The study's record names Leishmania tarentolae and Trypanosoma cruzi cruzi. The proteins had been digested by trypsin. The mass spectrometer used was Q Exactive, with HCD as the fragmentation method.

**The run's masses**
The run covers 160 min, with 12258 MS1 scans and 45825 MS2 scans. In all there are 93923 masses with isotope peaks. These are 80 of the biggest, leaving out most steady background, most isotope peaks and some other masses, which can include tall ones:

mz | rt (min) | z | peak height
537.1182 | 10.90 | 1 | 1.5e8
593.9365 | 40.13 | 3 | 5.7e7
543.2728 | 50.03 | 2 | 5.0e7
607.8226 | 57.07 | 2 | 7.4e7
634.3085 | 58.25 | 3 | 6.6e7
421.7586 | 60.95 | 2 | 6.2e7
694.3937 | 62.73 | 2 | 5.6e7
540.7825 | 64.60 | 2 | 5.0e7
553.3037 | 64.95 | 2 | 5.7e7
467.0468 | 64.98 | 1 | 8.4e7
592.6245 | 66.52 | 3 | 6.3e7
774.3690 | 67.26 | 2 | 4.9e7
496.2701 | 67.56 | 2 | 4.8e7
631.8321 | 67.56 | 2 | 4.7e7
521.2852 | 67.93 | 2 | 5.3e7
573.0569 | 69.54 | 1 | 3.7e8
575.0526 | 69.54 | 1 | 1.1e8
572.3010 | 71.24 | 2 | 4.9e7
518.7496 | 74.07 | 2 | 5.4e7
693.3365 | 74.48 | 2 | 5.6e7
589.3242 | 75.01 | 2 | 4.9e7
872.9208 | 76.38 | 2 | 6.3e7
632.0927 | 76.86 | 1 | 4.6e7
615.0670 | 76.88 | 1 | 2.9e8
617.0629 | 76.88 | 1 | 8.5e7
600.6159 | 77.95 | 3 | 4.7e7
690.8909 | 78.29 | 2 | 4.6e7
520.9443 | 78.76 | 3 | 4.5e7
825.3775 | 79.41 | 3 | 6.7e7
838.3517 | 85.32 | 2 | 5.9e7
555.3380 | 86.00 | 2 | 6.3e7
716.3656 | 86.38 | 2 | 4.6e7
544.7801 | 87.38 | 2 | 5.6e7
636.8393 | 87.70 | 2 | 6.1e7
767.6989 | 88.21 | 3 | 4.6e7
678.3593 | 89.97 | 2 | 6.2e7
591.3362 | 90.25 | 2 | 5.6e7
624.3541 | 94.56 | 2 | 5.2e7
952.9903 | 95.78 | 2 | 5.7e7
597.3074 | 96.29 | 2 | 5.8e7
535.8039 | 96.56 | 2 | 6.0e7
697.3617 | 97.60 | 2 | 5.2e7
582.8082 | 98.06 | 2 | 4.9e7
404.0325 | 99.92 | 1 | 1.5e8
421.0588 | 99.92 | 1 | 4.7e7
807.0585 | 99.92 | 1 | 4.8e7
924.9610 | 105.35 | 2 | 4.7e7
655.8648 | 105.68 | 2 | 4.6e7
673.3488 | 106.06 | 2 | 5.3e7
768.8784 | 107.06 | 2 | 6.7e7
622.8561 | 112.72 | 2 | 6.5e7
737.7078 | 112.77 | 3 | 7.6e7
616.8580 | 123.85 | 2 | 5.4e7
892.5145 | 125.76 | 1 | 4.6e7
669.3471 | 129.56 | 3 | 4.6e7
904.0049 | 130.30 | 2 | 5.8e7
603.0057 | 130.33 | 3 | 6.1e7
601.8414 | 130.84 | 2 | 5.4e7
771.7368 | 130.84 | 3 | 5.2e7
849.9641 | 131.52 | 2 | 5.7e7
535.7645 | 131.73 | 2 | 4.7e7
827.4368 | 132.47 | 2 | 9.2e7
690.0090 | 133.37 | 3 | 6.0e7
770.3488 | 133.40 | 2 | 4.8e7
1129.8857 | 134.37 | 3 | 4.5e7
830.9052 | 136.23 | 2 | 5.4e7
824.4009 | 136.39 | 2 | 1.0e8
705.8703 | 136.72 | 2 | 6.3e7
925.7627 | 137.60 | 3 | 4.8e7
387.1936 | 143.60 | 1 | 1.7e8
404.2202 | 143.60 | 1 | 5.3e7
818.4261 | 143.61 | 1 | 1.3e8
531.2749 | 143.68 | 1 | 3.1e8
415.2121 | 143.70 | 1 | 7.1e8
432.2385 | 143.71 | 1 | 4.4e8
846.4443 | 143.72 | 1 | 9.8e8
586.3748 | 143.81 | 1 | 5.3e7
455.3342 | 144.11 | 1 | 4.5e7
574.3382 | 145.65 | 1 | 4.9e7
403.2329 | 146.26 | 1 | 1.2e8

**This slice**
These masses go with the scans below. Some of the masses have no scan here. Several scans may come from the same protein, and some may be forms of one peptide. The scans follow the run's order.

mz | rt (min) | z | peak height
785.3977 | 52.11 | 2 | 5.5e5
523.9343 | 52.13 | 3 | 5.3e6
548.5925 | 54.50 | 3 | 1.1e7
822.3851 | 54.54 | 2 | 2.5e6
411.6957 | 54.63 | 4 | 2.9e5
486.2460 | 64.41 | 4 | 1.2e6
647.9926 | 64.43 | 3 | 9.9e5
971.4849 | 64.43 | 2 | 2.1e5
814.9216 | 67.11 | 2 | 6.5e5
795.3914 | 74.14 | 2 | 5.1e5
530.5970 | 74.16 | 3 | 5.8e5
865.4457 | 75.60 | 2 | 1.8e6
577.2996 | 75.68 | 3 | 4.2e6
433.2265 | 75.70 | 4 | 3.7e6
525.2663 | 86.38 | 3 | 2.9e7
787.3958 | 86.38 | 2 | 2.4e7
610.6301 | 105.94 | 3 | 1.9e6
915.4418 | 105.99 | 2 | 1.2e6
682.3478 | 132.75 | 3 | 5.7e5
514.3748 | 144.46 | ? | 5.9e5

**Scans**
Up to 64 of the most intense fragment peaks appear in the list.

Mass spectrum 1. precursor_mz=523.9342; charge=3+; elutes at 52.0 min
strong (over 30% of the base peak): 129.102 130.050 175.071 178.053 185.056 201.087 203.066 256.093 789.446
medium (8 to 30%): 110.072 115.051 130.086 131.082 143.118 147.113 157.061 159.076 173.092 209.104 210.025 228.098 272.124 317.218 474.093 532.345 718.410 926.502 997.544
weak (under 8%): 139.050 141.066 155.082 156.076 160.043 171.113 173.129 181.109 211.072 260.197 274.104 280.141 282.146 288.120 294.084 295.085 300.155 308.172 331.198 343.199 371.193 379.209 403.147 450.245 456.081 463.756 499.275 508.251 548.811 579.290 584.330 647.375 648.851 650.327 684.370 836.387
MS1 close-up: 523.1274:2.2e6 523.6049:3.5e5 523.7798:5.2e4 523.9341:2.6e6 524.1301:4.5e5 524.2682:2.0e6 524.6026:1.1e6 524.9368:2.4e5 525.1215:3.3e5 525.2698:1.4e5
Ion assignments: 110.072 (imm. H), 129.102 (y1-18), 130.086 (y1-17), 131.082 (int SA-28), 141.066 (int SA-18), 143.118 (int AV-28), 147.113 (y1), 159.076 (int SA), 171.113 (int AV), 173.092 (int AE-28), 175.071 (a2), 181.109 (int AH-28), 185.056 (b2-18), 201.087 (int AE), 203.066 (b2), 209.104 (int AH), 256.093 (b3-18), 260.197 (y2), 272.124 (int AEA), 274.104 (b3), 280.141 (int AHA), 282.146 (int EAV-18), 288.120 (int SAE), 300.155 (int EAV), 308.172 (int VAH), 317.218 (y3), 371.193 (int AEAV), 379.209 (int AVAH), 403.147 (b4), 463.756 (y9^2), 499.275 (y10^2), 532.345 (y5), 548.811 (y11^2), 584.330 (y12^2), 647.375 (y6), 648.851 (y13^2), 684.370 (y14^2), 718.410 (y7), 789.446 (y8), 926.502 (y9), 997.544 (y10)
Sequences that fit:
1. DSAEAVAHAADSKGLK: 99%

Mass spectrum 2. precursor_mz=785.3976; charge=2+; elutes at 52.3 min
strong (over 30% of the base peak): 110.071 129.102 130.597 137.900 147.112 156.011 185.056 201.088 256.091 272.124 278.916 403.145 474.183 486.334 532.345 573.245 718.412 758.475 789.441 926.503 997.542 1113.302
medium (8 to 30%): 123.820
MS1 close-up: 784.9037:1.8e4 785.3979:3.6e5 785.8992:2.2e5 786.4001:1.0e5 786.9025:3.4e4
Same neutral mass as scan 1, at another charge and at about the same time. The peaks in common include scan 1's b4, y1, y5, y7, y8, y9 and y10.
Ion assignments: 110.071 (imm. H), 129.102 (y1-18), 147.112 (y1), 185.056 (b2-18), 201.088 (int AE), 256.091 (b3-18), 272.124 (int AEA), 403.145 (b4), 474.183 (b5), 532.345 (y5), 573.245 (b6), 718.412 (y7), 789.441 (y8), 926.503 (y9), 997.542 (y10)
Sequences that fit:
1. DSAEAVAHAADSKGLK: 99%

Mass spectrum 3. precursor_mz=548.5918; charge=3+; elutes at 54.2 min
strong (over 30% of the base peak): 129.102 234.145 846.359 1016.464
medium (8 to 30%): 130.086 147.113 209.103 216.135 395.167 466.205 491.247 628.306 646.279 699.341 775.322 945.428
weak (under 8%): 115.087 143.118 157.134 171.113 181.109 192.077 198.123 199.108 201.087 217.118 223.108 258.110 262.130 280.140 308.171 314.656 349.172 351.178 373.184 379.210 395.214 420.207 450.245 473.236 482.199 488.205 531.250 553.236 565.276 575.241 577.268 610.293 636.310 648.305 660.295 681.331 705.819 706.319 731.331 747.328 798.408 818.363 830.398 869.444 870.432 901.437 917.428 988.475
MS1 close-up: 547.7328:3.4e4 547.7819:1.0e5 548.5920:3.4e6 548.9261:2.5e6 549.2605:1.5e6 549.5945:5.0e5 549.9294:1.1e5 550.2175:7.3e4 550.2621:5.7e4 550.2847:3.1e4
Ion assignments: 129.102 (y1-18), 130.086 (y1-17), 143.118 (int AV-28), 147.113 (y1), 171.113 (int AV), 181.109 (int AH-28), 201.087 (int AE), 209.103 (int AH), 216.135 (y2-18), 217.118 (y2-17), 234.145 (y2), 258.110 (int AAD), 280.140 (int AHA), 308.171 (int VAH), 314.656 (y6^2), 349.172 (y3), 351.178 (int AHAA), 373.184 (b3), 379.210 (int AVAH), 395.167 (int HAAD), 420.207 (y4), 473.236 (y5-18), 488.205 (b4), 491.247 (y5), 575.241 (b5), 577.268 (b11^2), 610.293 (y6-18), 628.306 (y6), 646.279 (b6), 648.305 (b13^2), 681.331 (y7-18), 699.341 (y7), 705.819 (b14^2), 706.319 (b14^2 iso1), 747.328 (a7), 775.322 (b7), 798.408 (y8), 818.363 (a8), 846.359 (b8), 869.444 (y9), 917.428 (a9), 945.428 (b9), 988.475 (a10), 1016.464 (b10)
Sequences that fit:
1. DTRDSAEAVAHAADSK: 99%

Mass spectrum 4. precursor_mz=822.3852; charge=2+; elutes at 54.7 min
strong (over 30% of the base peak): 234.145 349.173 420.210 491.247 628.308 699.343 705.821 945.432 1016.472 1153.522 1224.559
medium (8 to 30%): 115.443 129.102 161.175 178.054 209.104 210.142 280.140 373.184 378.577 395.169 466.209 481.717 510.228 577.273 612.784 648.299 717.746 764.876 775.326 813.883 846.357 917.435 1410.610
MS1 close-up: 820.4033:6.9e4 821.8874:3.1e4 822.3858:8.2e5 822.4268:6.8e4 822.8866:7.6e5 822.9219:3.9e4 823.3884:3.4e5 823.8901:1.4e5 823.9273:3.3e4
Same neutral mass as scan 3, at another charge and at about the same time. The peaks in common include that scan's b13^2, b14^2, y2, y3, y4, y5, y6 and y7.
Ion assignments: 129.102 (y1-18), 209.104 (int AH), 234.145 (y2), 280.140 (int AHA), 349.173 (y3), 373.184 (b3), 395.169 (int HAAD), 420.210 (y4), 491.247 (y5), 577.273 (b11^2), 612.784 (b12^2), 628.308 (y6), 648.299 (b13^2), 699.343 (y7), 705.821 (b14^2), 764.876 (y15^2), 775.326 (b7), 813.883 (precursor-17^2), 846.357 (b8), 917.435 (a9), 945.432 (b9), 1016.472 (b10), 1153.522 (b11), 1224.559 (b12), 1410.610 (b14)
Sequences that fit:
1. DTRDSAEAVAHAADSK: 99%

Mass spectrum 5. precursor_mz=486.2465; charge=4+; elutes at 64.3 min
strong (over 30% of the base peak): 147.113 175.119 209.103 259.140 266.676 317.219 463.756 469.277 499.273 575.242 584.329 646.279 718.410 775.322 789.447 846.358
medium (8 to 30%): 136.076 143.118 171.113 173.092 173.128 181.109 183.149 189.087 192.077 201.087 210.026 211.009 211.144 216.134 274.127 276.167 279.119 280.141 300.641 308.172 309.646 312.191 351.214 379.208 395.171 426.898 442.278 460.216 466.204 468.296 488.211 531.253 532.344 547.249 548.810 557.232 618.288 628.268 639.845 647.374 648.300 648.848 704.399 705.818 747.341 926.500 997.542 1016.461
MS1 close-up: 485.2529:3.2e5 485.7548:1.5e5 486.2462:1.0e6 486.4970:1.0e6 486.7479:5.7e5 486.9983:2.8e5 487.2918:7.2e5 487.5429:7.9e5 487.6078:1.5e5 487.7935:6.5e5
Relative to scan 4, the neutral mass is about 298.20 Da heavier. Recurring here: scan 4's b7, b8, b10, b13^2 and b14^2. Moved by the same mass: that scan's y2 to 532.344 (y5 here), y3 to 647.374 (y6 here), y4 to 718.410 (y7 here), y5 to 789.447 (y8 here), y6 to 926.500 (y9 here).
Ion assignments: 143.118 (int AV-28), 147.113 (y1), 171.113 (int AV), 173.092 (int AE-28), 181.109 (int AH-28), 189.087 (a2), 201.087 (int AE), 209.103 (int AH), 216.134 (int SK), 266.676 (y5^2), 279.119 (b5-18^2), 280.141 (int AHA), 308.172 (int VAH), 317.219 (y3), 379.208 (int AVAH), 460.216 (a4), 463.756 (y9^2), 488.211 (b4), 499.273 (y10^2), 532.344 (y5), 547.249 (a5), 548.810 (y11^2), 557.232 (b5-18), 575.242 (b5), 584.329 (y12^2), 618.288 (a6), 628.268 (b6-18), 639.845 (y13-18^2), 646.279 (b6), 647.374 (y6), 648.300 (b13^2), 648.848 (y13^2), 705.818 (b14^2), 718.410 (y7), 775.322 (b7), 789.447 (y8), 846.358 (b8), 926.500 (y9), 997.542 (y10), 1016.461 (b10)
Sequences that fit:
1. DTRDSAEAVAHAADSKGLK: 99%

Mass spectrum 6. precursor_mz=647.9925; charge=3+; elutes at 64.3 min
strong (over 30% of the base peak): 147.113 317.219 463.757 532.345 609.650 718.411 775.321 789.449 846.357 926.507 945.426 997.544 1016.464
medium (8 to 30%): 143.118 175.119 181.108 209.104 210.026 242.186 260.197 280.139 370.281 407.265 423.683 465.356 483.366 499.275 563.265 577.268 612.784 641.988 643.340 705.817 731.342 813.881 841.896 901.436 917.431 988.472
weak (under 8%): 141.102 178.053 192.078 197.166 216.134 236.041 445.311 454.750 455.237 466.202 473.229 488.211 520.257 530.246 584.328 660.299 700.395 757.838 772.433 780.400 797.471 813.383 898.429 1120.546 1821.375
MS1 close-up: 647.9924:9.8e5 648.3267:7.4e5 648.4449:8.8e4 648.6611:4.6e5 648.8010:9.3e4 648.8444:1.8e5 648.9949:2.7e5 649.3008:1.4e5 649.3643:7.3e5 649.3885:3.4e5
Same neutral mass as scan 5, at another charge and at about the same time. Recurring here: scan 5's y5, y7, y8, y9, y9^2, y10, y10^2 and y12^2.
Ion assignments: 147.113 (y1), 181.108 (int AH-28), 209.104 (int AH), 216.134 (int SK), 242.186 (y2-18), 260.197 (y2), 280.139 (int AHA), 317.219 (y3), 423.683 (b8^2), 445.311 (y4), 454.750 (y9-18^2), 463.757 (y9^2), 488.211 (b4), 499.275 (y10^2), 532.345 (y5), 577.268 (b11^2), 584.328 (y12^2), 609.650 (y18^3), 612.784 (b12^2), 641.988 (precursor-18^3), 700.395 (y7-18), 705.817 (b14^2), 718.411 (y7), 775.321 (b7), 789.449 (y8), 813.383 (b16^2), 813.881 (b16^2 iso1), 841.896 (b17^2), 846.357 (b8), 898.429 (b18^2), 917.431 (a9), 926.507 (y9), 945.426 (b9), 988.472 (a10), 997.544 (y10), 1016.464 (b10)
Sequences that fit:
1. DTRDSAEAVAHAADSKGLK: 99%

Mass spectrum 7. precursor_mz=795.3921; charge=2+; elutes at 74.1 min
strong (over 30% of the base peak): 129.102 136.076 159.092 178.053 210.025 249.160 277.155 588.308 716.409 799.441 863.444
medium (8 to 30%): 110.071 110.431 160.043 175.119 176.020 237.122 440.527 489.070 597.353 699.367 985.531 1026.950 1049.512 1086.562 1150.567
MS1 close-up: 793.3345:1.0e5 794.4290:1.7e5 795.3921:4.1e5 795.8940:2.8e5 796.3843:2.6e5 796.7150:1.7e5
Ion assignments: 136.076 (imm. Y), 159.092 (imm. W), 175.119 (y1), 249.160 (a2), 277.155 (b2), 588.308 (y6), 699.367 (y7-17), 716.409 (y7), 799.441 (y8-64), 863.444 (y8), 1049.512 (y9), 1086.562 (y10-64), 1150.567 (y10)
Sequences that fit:
1. IYYTWM(ox)KPGSATR: 99%

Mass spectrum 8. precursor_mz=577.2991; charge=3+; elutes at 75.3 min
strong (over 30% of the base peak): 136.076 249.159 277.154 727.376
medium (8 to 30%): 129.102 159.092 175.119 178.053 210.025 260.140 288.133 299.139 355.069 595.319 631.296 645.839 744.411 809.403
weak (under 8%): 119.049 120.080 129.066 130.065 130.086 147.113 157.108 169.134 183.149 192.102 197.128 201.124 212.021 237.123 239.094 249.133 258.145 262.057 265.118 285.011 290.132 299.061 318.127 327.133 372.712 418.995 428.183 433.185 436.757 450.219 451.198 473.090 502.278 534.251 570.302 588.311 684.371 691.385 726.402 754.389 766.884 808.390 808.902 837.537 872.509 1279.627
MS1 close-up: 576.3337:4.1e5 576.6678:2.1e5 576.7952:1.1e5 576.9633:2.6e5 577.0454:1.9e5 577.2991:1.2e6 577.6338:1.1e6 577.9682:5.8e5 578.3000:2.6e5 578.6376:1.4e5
Ion assignments: 136.076 (imm. Y), 157.108 (y1-18), 159.092 (imm. W), 175.119 (y1), 237.123 (int YT-28), 249.159 (a2), 260.140 (int TW-28), 265.118 (int YT), 277.154 (b2), 288.133 (int TW), 290.132 (int WM-28), 299.139 (int YY-28), 318.127 (int WM), 327.133 (int YY), 372.712 (y7^2), 428.183 (int YYT), 433.185 (int YTW-18), 436.757 (y8^2), 451.198 (int YTW), 502.278 (y9^2), 570.302 (int PGSATR), 595.319 (y10^2), 645.839 (y11^2), 726.402 (y7-18), 727.376 (y12^2), 744.411 (y7), 808.902 (y13^2), 809.403 (y13^2 iso1), 872.509 (y8)
Sequences that fit:
1. IYYTWMKPGSATRR: 99%

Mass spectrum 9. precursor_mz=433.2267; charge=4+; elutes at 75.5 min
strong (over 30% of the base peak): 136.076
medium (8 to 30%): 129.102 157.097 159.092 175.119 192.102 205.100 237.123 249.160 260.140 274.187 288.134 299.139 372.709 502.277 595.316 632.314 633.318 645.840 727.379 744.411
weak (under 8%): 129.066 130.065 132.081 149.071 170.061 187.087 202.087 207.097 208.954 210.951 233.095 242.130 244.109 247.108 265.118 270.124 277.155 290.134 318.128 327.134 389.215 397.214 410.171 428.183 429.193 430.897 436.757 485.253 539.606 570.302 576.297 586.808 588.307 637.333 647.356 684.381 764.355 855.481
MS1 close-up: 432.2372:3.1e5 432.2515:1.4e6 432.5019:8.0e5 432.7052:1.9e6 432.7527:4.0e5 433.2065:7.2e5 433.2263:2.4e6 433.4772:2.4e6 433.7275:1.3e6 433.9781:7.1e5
Same neutral mass as scan 8, at another charge and at about the same time. Shared peaks include scan 8's y1, y7, y7^2, y8^2, y9^2, y10^2, y11^2 and y12^2.
Ion assignments: 136.076 (imm. Y), 159.092 (imm. W), 175.119 (y1), 237.123 (int YT-28), 247.108 (int YT-18), 249.160 (a2), 260.140 (int MK), 265.118 (int YT), 270.124 (int TW-18), 277.155 (b2), 288.134 (int TW), 290.134 (int WM-28), 299.139 (int YY-28), 318.128 (int WM), 327.134 (int YY), 372.709 (y7^2), 397.214 (y10^3), 410.171 (int YYT-18), 428.183 (int YYT), 430.897 (y11^3), 436.757 (y8^2), 485.253 (y12^3), 502.277 (y9^2), 539.606 (y13^3), 570.302 (int PGSATR), 586.808 (y10-17^2), 595.316 (y10^2), 637.333 (y11-17^2), 645.840 (y11^2), 647.356 (y6), 727.379 (y12^2), 744.411 (y7), 855.481 (y8-17)
Sequences that fit:
1. IYYTWMKPGSATRR: 99%

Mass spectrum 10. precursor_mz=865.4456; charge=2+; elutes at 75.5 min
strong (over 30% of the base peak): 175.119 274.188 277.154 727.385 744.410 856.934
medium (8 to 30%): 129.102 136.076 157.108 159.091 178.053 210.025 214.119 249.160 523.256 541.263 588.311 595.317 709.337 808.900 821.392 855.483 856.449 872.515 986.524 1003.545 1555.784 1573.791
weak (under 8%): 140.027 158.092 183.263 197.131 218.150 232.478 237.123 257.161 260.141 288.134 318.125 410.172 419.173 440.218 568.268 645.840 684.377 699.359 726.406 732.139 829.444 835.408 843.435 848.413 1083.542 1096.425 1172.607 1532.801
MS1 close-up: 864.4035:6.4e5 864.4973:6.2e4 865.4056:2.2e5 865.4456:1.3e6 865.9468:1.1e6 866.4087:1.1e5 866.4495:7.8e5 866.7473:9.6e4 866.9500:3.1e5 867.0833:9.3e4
Same neutral mass as scan 9, at another charge and at about the same time. The peaks in common include scan 9's b2, y1, y7, y10^2 and y11^2.
Ion assignments: 136.076 (imm. Y), 157.108 (y1-18), 158.092 (y1-17), 159.091 (imm. W), 175.119 (y1), 249.160 (a2), 260.141 (int MK), 277.154 (b2), 288.134 (int TW), 318.125 (int WM), 419.173 (int TWM), 440.218 (b3), 523.256 (b4-18), 541.263 (b4), 595.317 (y10^2), 645.840 (y11^2), 709.337 (b5-18), 726.406 (y7-18), 744.410 (y7), 808.900 (y13^2), 855.483 (y8-17), 856.449 (precursor-18^2), 856.934 (precursor-17^2), 872.515 (y8), 986.524 (y9-17), 1003.545 (y9), 1083.542 (b8), 1172.607 (y10-17), 1555.784 (b13)
Sequences that fit:
1. IYYTWMKPGSATRR: 99%

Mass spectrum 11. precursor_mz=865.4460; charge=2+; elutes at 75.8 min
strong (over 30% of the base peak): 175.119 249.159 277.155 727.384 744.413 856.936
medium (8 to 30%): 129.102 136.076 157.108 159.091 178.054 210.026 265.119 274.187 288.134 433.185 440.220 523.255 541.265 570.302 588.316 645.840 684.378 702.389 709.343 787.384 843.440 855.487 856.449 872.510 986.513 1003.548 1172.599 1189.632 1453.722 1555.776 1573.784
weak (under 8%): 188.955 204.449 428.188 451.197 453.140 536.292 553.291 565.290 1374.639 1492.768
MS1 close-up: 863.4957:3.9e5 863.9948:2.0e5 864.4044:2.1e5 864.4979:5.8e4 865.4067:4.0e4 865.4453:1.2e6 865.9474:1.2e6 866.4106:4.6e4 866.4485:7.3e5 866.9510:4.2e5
The same neutral mass as scan 9, at another charge and at about the same time. The peaks in common include scan 9's b2, y1, y7, y11^2 and y12^2.
Ion assignments: 136.076 (imm. Y), 157.108 (y1-18), 159.091 (imm. W), 175.119 (y1), 249.159 (a2), 265.119 (int YT), 277.155 (b2), 288.134 (int TW), 433.185 (int YTW-18), 440.220 (b3), 451.197 (int YTW), 523.255 (b4-18), 541.265 (b4), 570.302 (int PGSATR), 645.840 (y11^2), 709.343 (b5-18), 727.384 (y12^2), 744.413 (y7), 855.487 (y8-17), 856.449 (precursor-18^2), 856.936 (precursor-17^2), 872.510 (y8), 986.513 (y9-17), 1003.548 (y9), 1172.599 (y10-17), 1189.632 (y10), 1453.722 (y12), 1555.776 (b13)
Sequences that fit:
1. IYYTWMKPGSATRR: 99%

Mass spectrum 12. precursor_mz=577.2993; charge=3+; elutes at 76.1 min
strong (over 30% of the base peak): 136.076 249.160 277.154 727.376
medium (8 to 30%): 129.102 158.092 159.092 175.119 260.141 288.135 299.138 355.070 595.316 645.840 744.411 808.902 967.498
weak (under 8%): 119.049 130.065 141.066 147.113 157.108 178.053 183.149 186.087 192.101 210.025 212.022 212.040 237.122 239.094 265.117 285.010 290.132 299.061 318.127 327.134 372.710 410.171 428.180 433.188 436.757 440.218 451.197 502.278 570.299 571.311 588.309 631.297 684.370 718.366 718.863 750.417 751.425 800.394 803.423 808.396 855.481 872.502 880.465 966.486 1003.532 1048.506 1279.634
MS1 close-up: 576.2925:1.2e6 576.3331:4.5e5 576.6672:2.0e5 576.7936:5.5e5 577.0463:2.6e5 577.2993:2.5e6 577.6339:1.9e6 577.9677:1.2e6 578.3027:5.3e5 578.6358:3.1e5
The same neutral mass as scan 10, in a different charge state. Recurring here: that scan's b2, b3, y1, y7, y8, y10^2, y11^2 and y13^2.
Ion assignments: 136.076 (imm. Y), 157.108 (y1-18), 158.092 (y1-17), 159.092 (imm. W), 175.119 (y1), 237.122 (int YT-28), 249.160 (a2), 260.141 (int MK), 265.117 (int YT), 277.154 (b2), 288.135 (int TW), 290.132 (int WM-28), 299.138 (int YY-28), 318.127 (int WM), 327.134 (int YY), 372.710 (y7^2), 410.171 (int YYT-18), 428.180 (int YYT), 433.188 (int YTW-18), 436.757 (y8^2), 440.218 (b3), 451.197 (int YTW), 502.278 (y9^2), 570.299 (int PGSATR), 595.316 (y10^2), 645.840 (y11^2), 718.366 (y12-18^2), 718.863 (y12-17^2), 727.376 (y12^2), 744.411 (y7), 800.394 (y13-17^2), 808.902 (y13^2), 855.481 (y8-17), 872.502 (y8)
Sequences that fit:
1. IYYTWMKPGSATRR: 99%

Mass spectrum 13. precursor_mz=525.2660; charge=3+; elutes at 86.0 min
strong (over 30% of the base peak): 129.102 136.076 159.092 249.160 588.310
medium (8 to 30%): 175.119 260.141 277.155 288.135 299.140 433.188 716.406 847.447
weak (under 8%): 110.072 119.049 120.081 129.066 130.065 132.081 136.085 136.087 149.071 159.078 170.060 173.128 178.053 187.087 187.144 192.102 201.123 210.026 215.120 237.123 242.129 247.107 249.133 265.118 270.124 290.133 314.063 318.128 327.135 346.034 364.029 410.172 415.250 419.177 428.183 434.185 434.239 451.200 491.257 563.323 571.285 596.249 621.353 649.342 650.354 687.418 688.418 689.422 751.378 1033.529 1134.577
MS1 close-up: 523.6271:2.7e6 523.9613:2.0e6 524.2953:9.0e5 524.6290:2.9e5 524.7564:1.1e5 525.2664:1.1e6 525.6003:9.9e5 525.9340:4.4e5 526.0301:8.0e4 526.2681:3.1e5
Compared with scan 7, this peptide measures about 15.99 Da lighter. Shared peaks include scan 7's b2, y1, y6 and y7. Moved by the same mass: that scan's y8 to 847.447, y9 to 1033.529, y10 to 1134.577.
Ion assignments: 136.076 (imm. Y), 159.078 (int SA), 159.092 (imm. W), 175.119 (y1), 237.123 (int YT-28), 247.107 (int YT-18), 249.160 (a2), 260.141 (int MK), 265.118 (int YT), 270.124 (int TW-18), 277.155 (b2), 288.135 (int TW), 290.133 (int WM-28), 299.140 (int YY-28), 318.128 (int WM), 327.135 (int YY), 410.172 (int YYT-18), 419.177 (int TWM), 428.183 (int YYT), 433.188 (int YTW-18), 434.239 (y4), 451.200 (int YTW), 491.257 (y5), 571.285 (y6-17), 588.310 (y6), 716.406 (y7), 847.447 (y8), 1033.529 (y9), 1134.577 (y10)
Sequences that fit:
1. IYYTWMKPGSATR: 99%

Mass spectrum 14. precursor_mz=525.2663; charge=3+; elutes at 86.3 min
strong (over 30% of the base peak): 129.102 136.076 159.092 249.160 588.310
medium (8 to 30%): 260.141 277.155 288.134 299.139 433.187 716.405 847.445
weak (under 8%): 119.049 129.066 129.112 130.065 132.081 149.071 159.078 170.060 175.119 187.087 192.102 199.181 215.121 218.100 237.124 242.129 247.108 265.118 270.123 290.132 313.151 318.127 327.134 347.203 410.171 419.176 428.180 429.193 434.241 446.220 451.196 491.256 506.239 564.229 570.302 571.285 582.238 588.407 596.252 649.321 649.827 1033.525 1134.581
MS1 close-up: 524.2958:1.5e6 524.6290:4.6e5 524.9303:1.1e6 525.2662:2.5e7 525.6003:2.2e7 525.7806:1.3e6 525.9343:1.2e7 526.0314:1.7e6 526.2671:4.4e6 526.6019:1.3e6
The same precursor as scan 13 and at about the same time. The peaks in common include scan 13's y1, y4, y5, y6, y7, y8, y9 and y10.
Ion assignments: 129.112 (imm. R), 136.076 (imm. Y), 159.078 (int SA), 159.092 (imm. W), 175.119 (y1), 237.124 (y5-18^2), 247.108 (int YT-18), 249.160 (a2), 260.141 (int MK), 265.118 (int YT), 270.123 (int TW-18), 277.155 (b2), 288.134 (int TW), 290.132 (int WM-28), 299.139 (int YY-28), 313.151 (int PGSA), 318.127 (int WM), 327.134 (int YY), 347.203 (y3), 410.171 (int YYT-18), 419.176 (int TWM), 428.180 (int YYT), 433.187 (int YTW-18), 434.241 (y4), 446.220 (int WMK), 451.196 (int YTW), 491.256 (y5), 570.302 (y6-18), 571.285 (y6-17), 582.238 (int YTWM), 588.310 (y6), 649.321 (y11^2), 649.827 (y11^2 iso1), 716.405 (y7), 847.445 (y8), 1033.525 (y9), 1134.581 (y10)
Sequences that fit:
1. IYYTWMKPGSATR: 99%

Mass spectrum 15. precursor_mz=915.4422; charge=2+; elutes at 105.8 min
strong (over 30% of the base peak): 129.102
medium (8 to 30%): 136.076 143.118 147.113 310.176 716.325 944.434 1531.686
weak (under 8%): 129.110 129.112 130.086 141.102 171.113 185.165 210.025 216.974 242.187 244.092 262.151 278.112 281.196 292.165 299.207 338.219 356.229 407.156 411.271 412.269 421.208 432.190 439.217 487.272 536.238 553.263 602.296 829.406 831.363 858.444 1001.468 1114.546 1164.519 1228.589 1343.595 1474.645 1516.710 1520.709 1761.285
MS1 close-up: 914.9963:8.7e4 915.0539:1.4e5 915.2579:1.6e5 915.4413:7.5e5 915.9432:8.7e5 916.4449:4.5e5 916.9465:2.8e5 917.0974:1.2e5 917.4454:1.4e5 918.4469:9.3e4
Ion assignments: 129.102 (y1-18), 130.086 (y1-17), 136.076 (imm. Y), 143.118 (a2), 147.113 (y1), 171.113 (b2), 242.187 (int LK), 244.092 (int NE), 278.112 (int YN), 281.196 (b3-18), 292.165 (y2-18), 299.207 (b3), 310.176 (y2), 338.219 (b4-18), 356.229 (b4), 407.156 (int YNE), 421.208 (y3-18), 432.190 (int KGMD), 439.217 (y3), 487.272 (b5), 536.238 (y4-17), 553.263 (y4), 602.296 (b6), 716.325 (y5), 829.406 (y6), 944.434 (y7), 1001.468 (b10), 1114.546 (b11), 1228.589 (y10), 1343.595 (y11), 1474.645 (y12), 1520.709 (b14), 1531.686 (y13)
Sequences that fit:
1. GLKGMDNGIDLYNEYK: 99%

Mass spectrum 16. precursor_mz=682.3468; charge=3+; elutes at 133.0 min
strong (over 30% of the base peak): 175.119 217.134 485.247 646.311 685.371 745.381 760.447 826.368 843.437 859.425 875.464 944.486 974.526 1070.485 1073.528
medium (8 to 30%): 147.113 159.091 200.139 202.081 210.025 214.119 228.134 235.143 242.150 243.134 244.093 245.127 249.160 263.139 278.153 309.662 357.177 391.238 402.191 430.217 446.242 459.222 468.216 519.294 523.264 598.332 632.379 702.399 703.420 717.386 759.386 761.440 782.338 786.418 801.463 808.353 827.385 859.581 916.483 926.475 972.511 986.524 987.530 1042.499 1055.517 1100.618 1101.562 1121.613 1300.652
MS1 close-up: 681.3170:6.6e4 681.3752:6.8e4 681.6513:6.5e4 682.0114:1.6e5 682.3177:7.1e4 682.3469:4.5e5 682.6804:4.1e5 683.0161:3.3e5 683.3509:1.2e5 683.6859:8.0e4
Ion assignments: 175.119 (y1), 200.139 (int NL-28), 214.119 (int VN), 217.134 (int PF-28), 228.134 (int NL), 243.134 (y3^2), 245.127 (int PF), 357.177 (int NLE), 402.191 (b3), 430.217 (b7^2), 485.247 (y3), 598.332 (y4), 646.311 (b5), 685.371 (y5), 717.386 (a6), 745.381 (b6), 786.418 (y6), 843.437 (y7), 859.425 (b7), 926.475 (y8-18), 944.486 (y8), 972.511 (b8), 1055.517 (y9-18), 1073.528 (y9), 1101.562 (b9), 1300.652 (y11)
Sequences that fit:
1. MRNPFVNLETGTSLYFR: 99%

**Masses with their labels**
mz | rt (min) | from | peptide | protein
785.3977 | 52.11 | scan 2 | DSAEAVAHAADSKGLK | Uncharacterized protein (A0A640KW77)
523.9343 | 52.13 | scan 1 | DSAEAVAHAADSKGLK | Uncharacterized protein (A0A640KW77)
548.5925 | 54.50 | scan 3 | DTRDSAEAVAHAADSK | Uncharacterized protein (A0A640KW77)
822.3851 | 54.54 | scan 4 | DTRDSAEAVAHAADSK | Uncharacterized protein (A0A640KW77)
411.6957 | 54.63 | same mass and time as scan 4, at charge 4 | DTRDSAEAVAHAADSK | Uncharacterized protein (A0A640KW77)
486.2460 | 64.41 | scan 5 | DTRDSAEAVAHAADSKGLK | Uncharacterized protein (A0A640KW77)
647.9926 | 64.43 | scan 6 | DTRDSAEAVAHAADSKGLK | Uncharacterized protein (A0A640KW77)
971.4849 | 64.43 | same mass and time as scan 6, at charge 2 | DTRDSAEAVAHAADSKGLK | Uncharacterized protein (A0A640KW77)
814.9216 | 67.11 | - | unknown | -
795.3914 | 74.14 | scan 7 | IYYTWM(ox)KPGSATR | Uncharacterized protein (A0A640KW77)
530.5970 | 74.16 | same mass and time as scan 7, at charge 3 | IYYTWM(ox)KPGSATR | Uncharacterized protein (A0A640KW77)
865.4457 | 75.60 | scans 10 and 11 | IYYTWMKPGSATRR | Uncharacterized protein (A0A640KW77)
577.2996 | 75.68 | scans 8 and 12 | IYYTWMKPGSATRR | Uncharacterized protein (A0A640KW77)
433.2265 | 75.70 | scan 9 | IYYTWMKPGSATRR | Uncharacterized protein (A0A640KW77)
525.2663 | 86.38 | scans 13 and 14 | IYYTWMKPGSATR | Uncharacterized protein (A0A640KW77)
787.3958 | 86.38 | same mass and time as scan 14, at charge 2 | IYYTWMKPGSATR | Uncharacterized protein (A0A640KW77)
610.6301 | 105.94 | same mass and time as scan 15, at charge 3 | GLKGMDNGIDLYNEYK | Uncharacterized protein (A0A640KW77)
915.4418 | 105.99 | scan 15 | GLKGMDNGIDLYNEYK | Uncharacterized protein (A0A640KW77)
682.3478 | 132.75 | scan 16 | MRNPFVNLETGTSLYFR | Uncharacterized protein (A0A640KW77)
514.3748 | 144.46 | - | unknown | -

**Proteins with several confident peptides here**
- Scans 1, 2, 3, 4, 5, 6, 7, 8, 9, 10, 11, 12, 13, 14, 15 and 16: 7 peptides of Uncharacterized protein (LtaPh_3618400, A0A640KW77). These scans cover residues 28-41 and 46-94 of its 431 residues.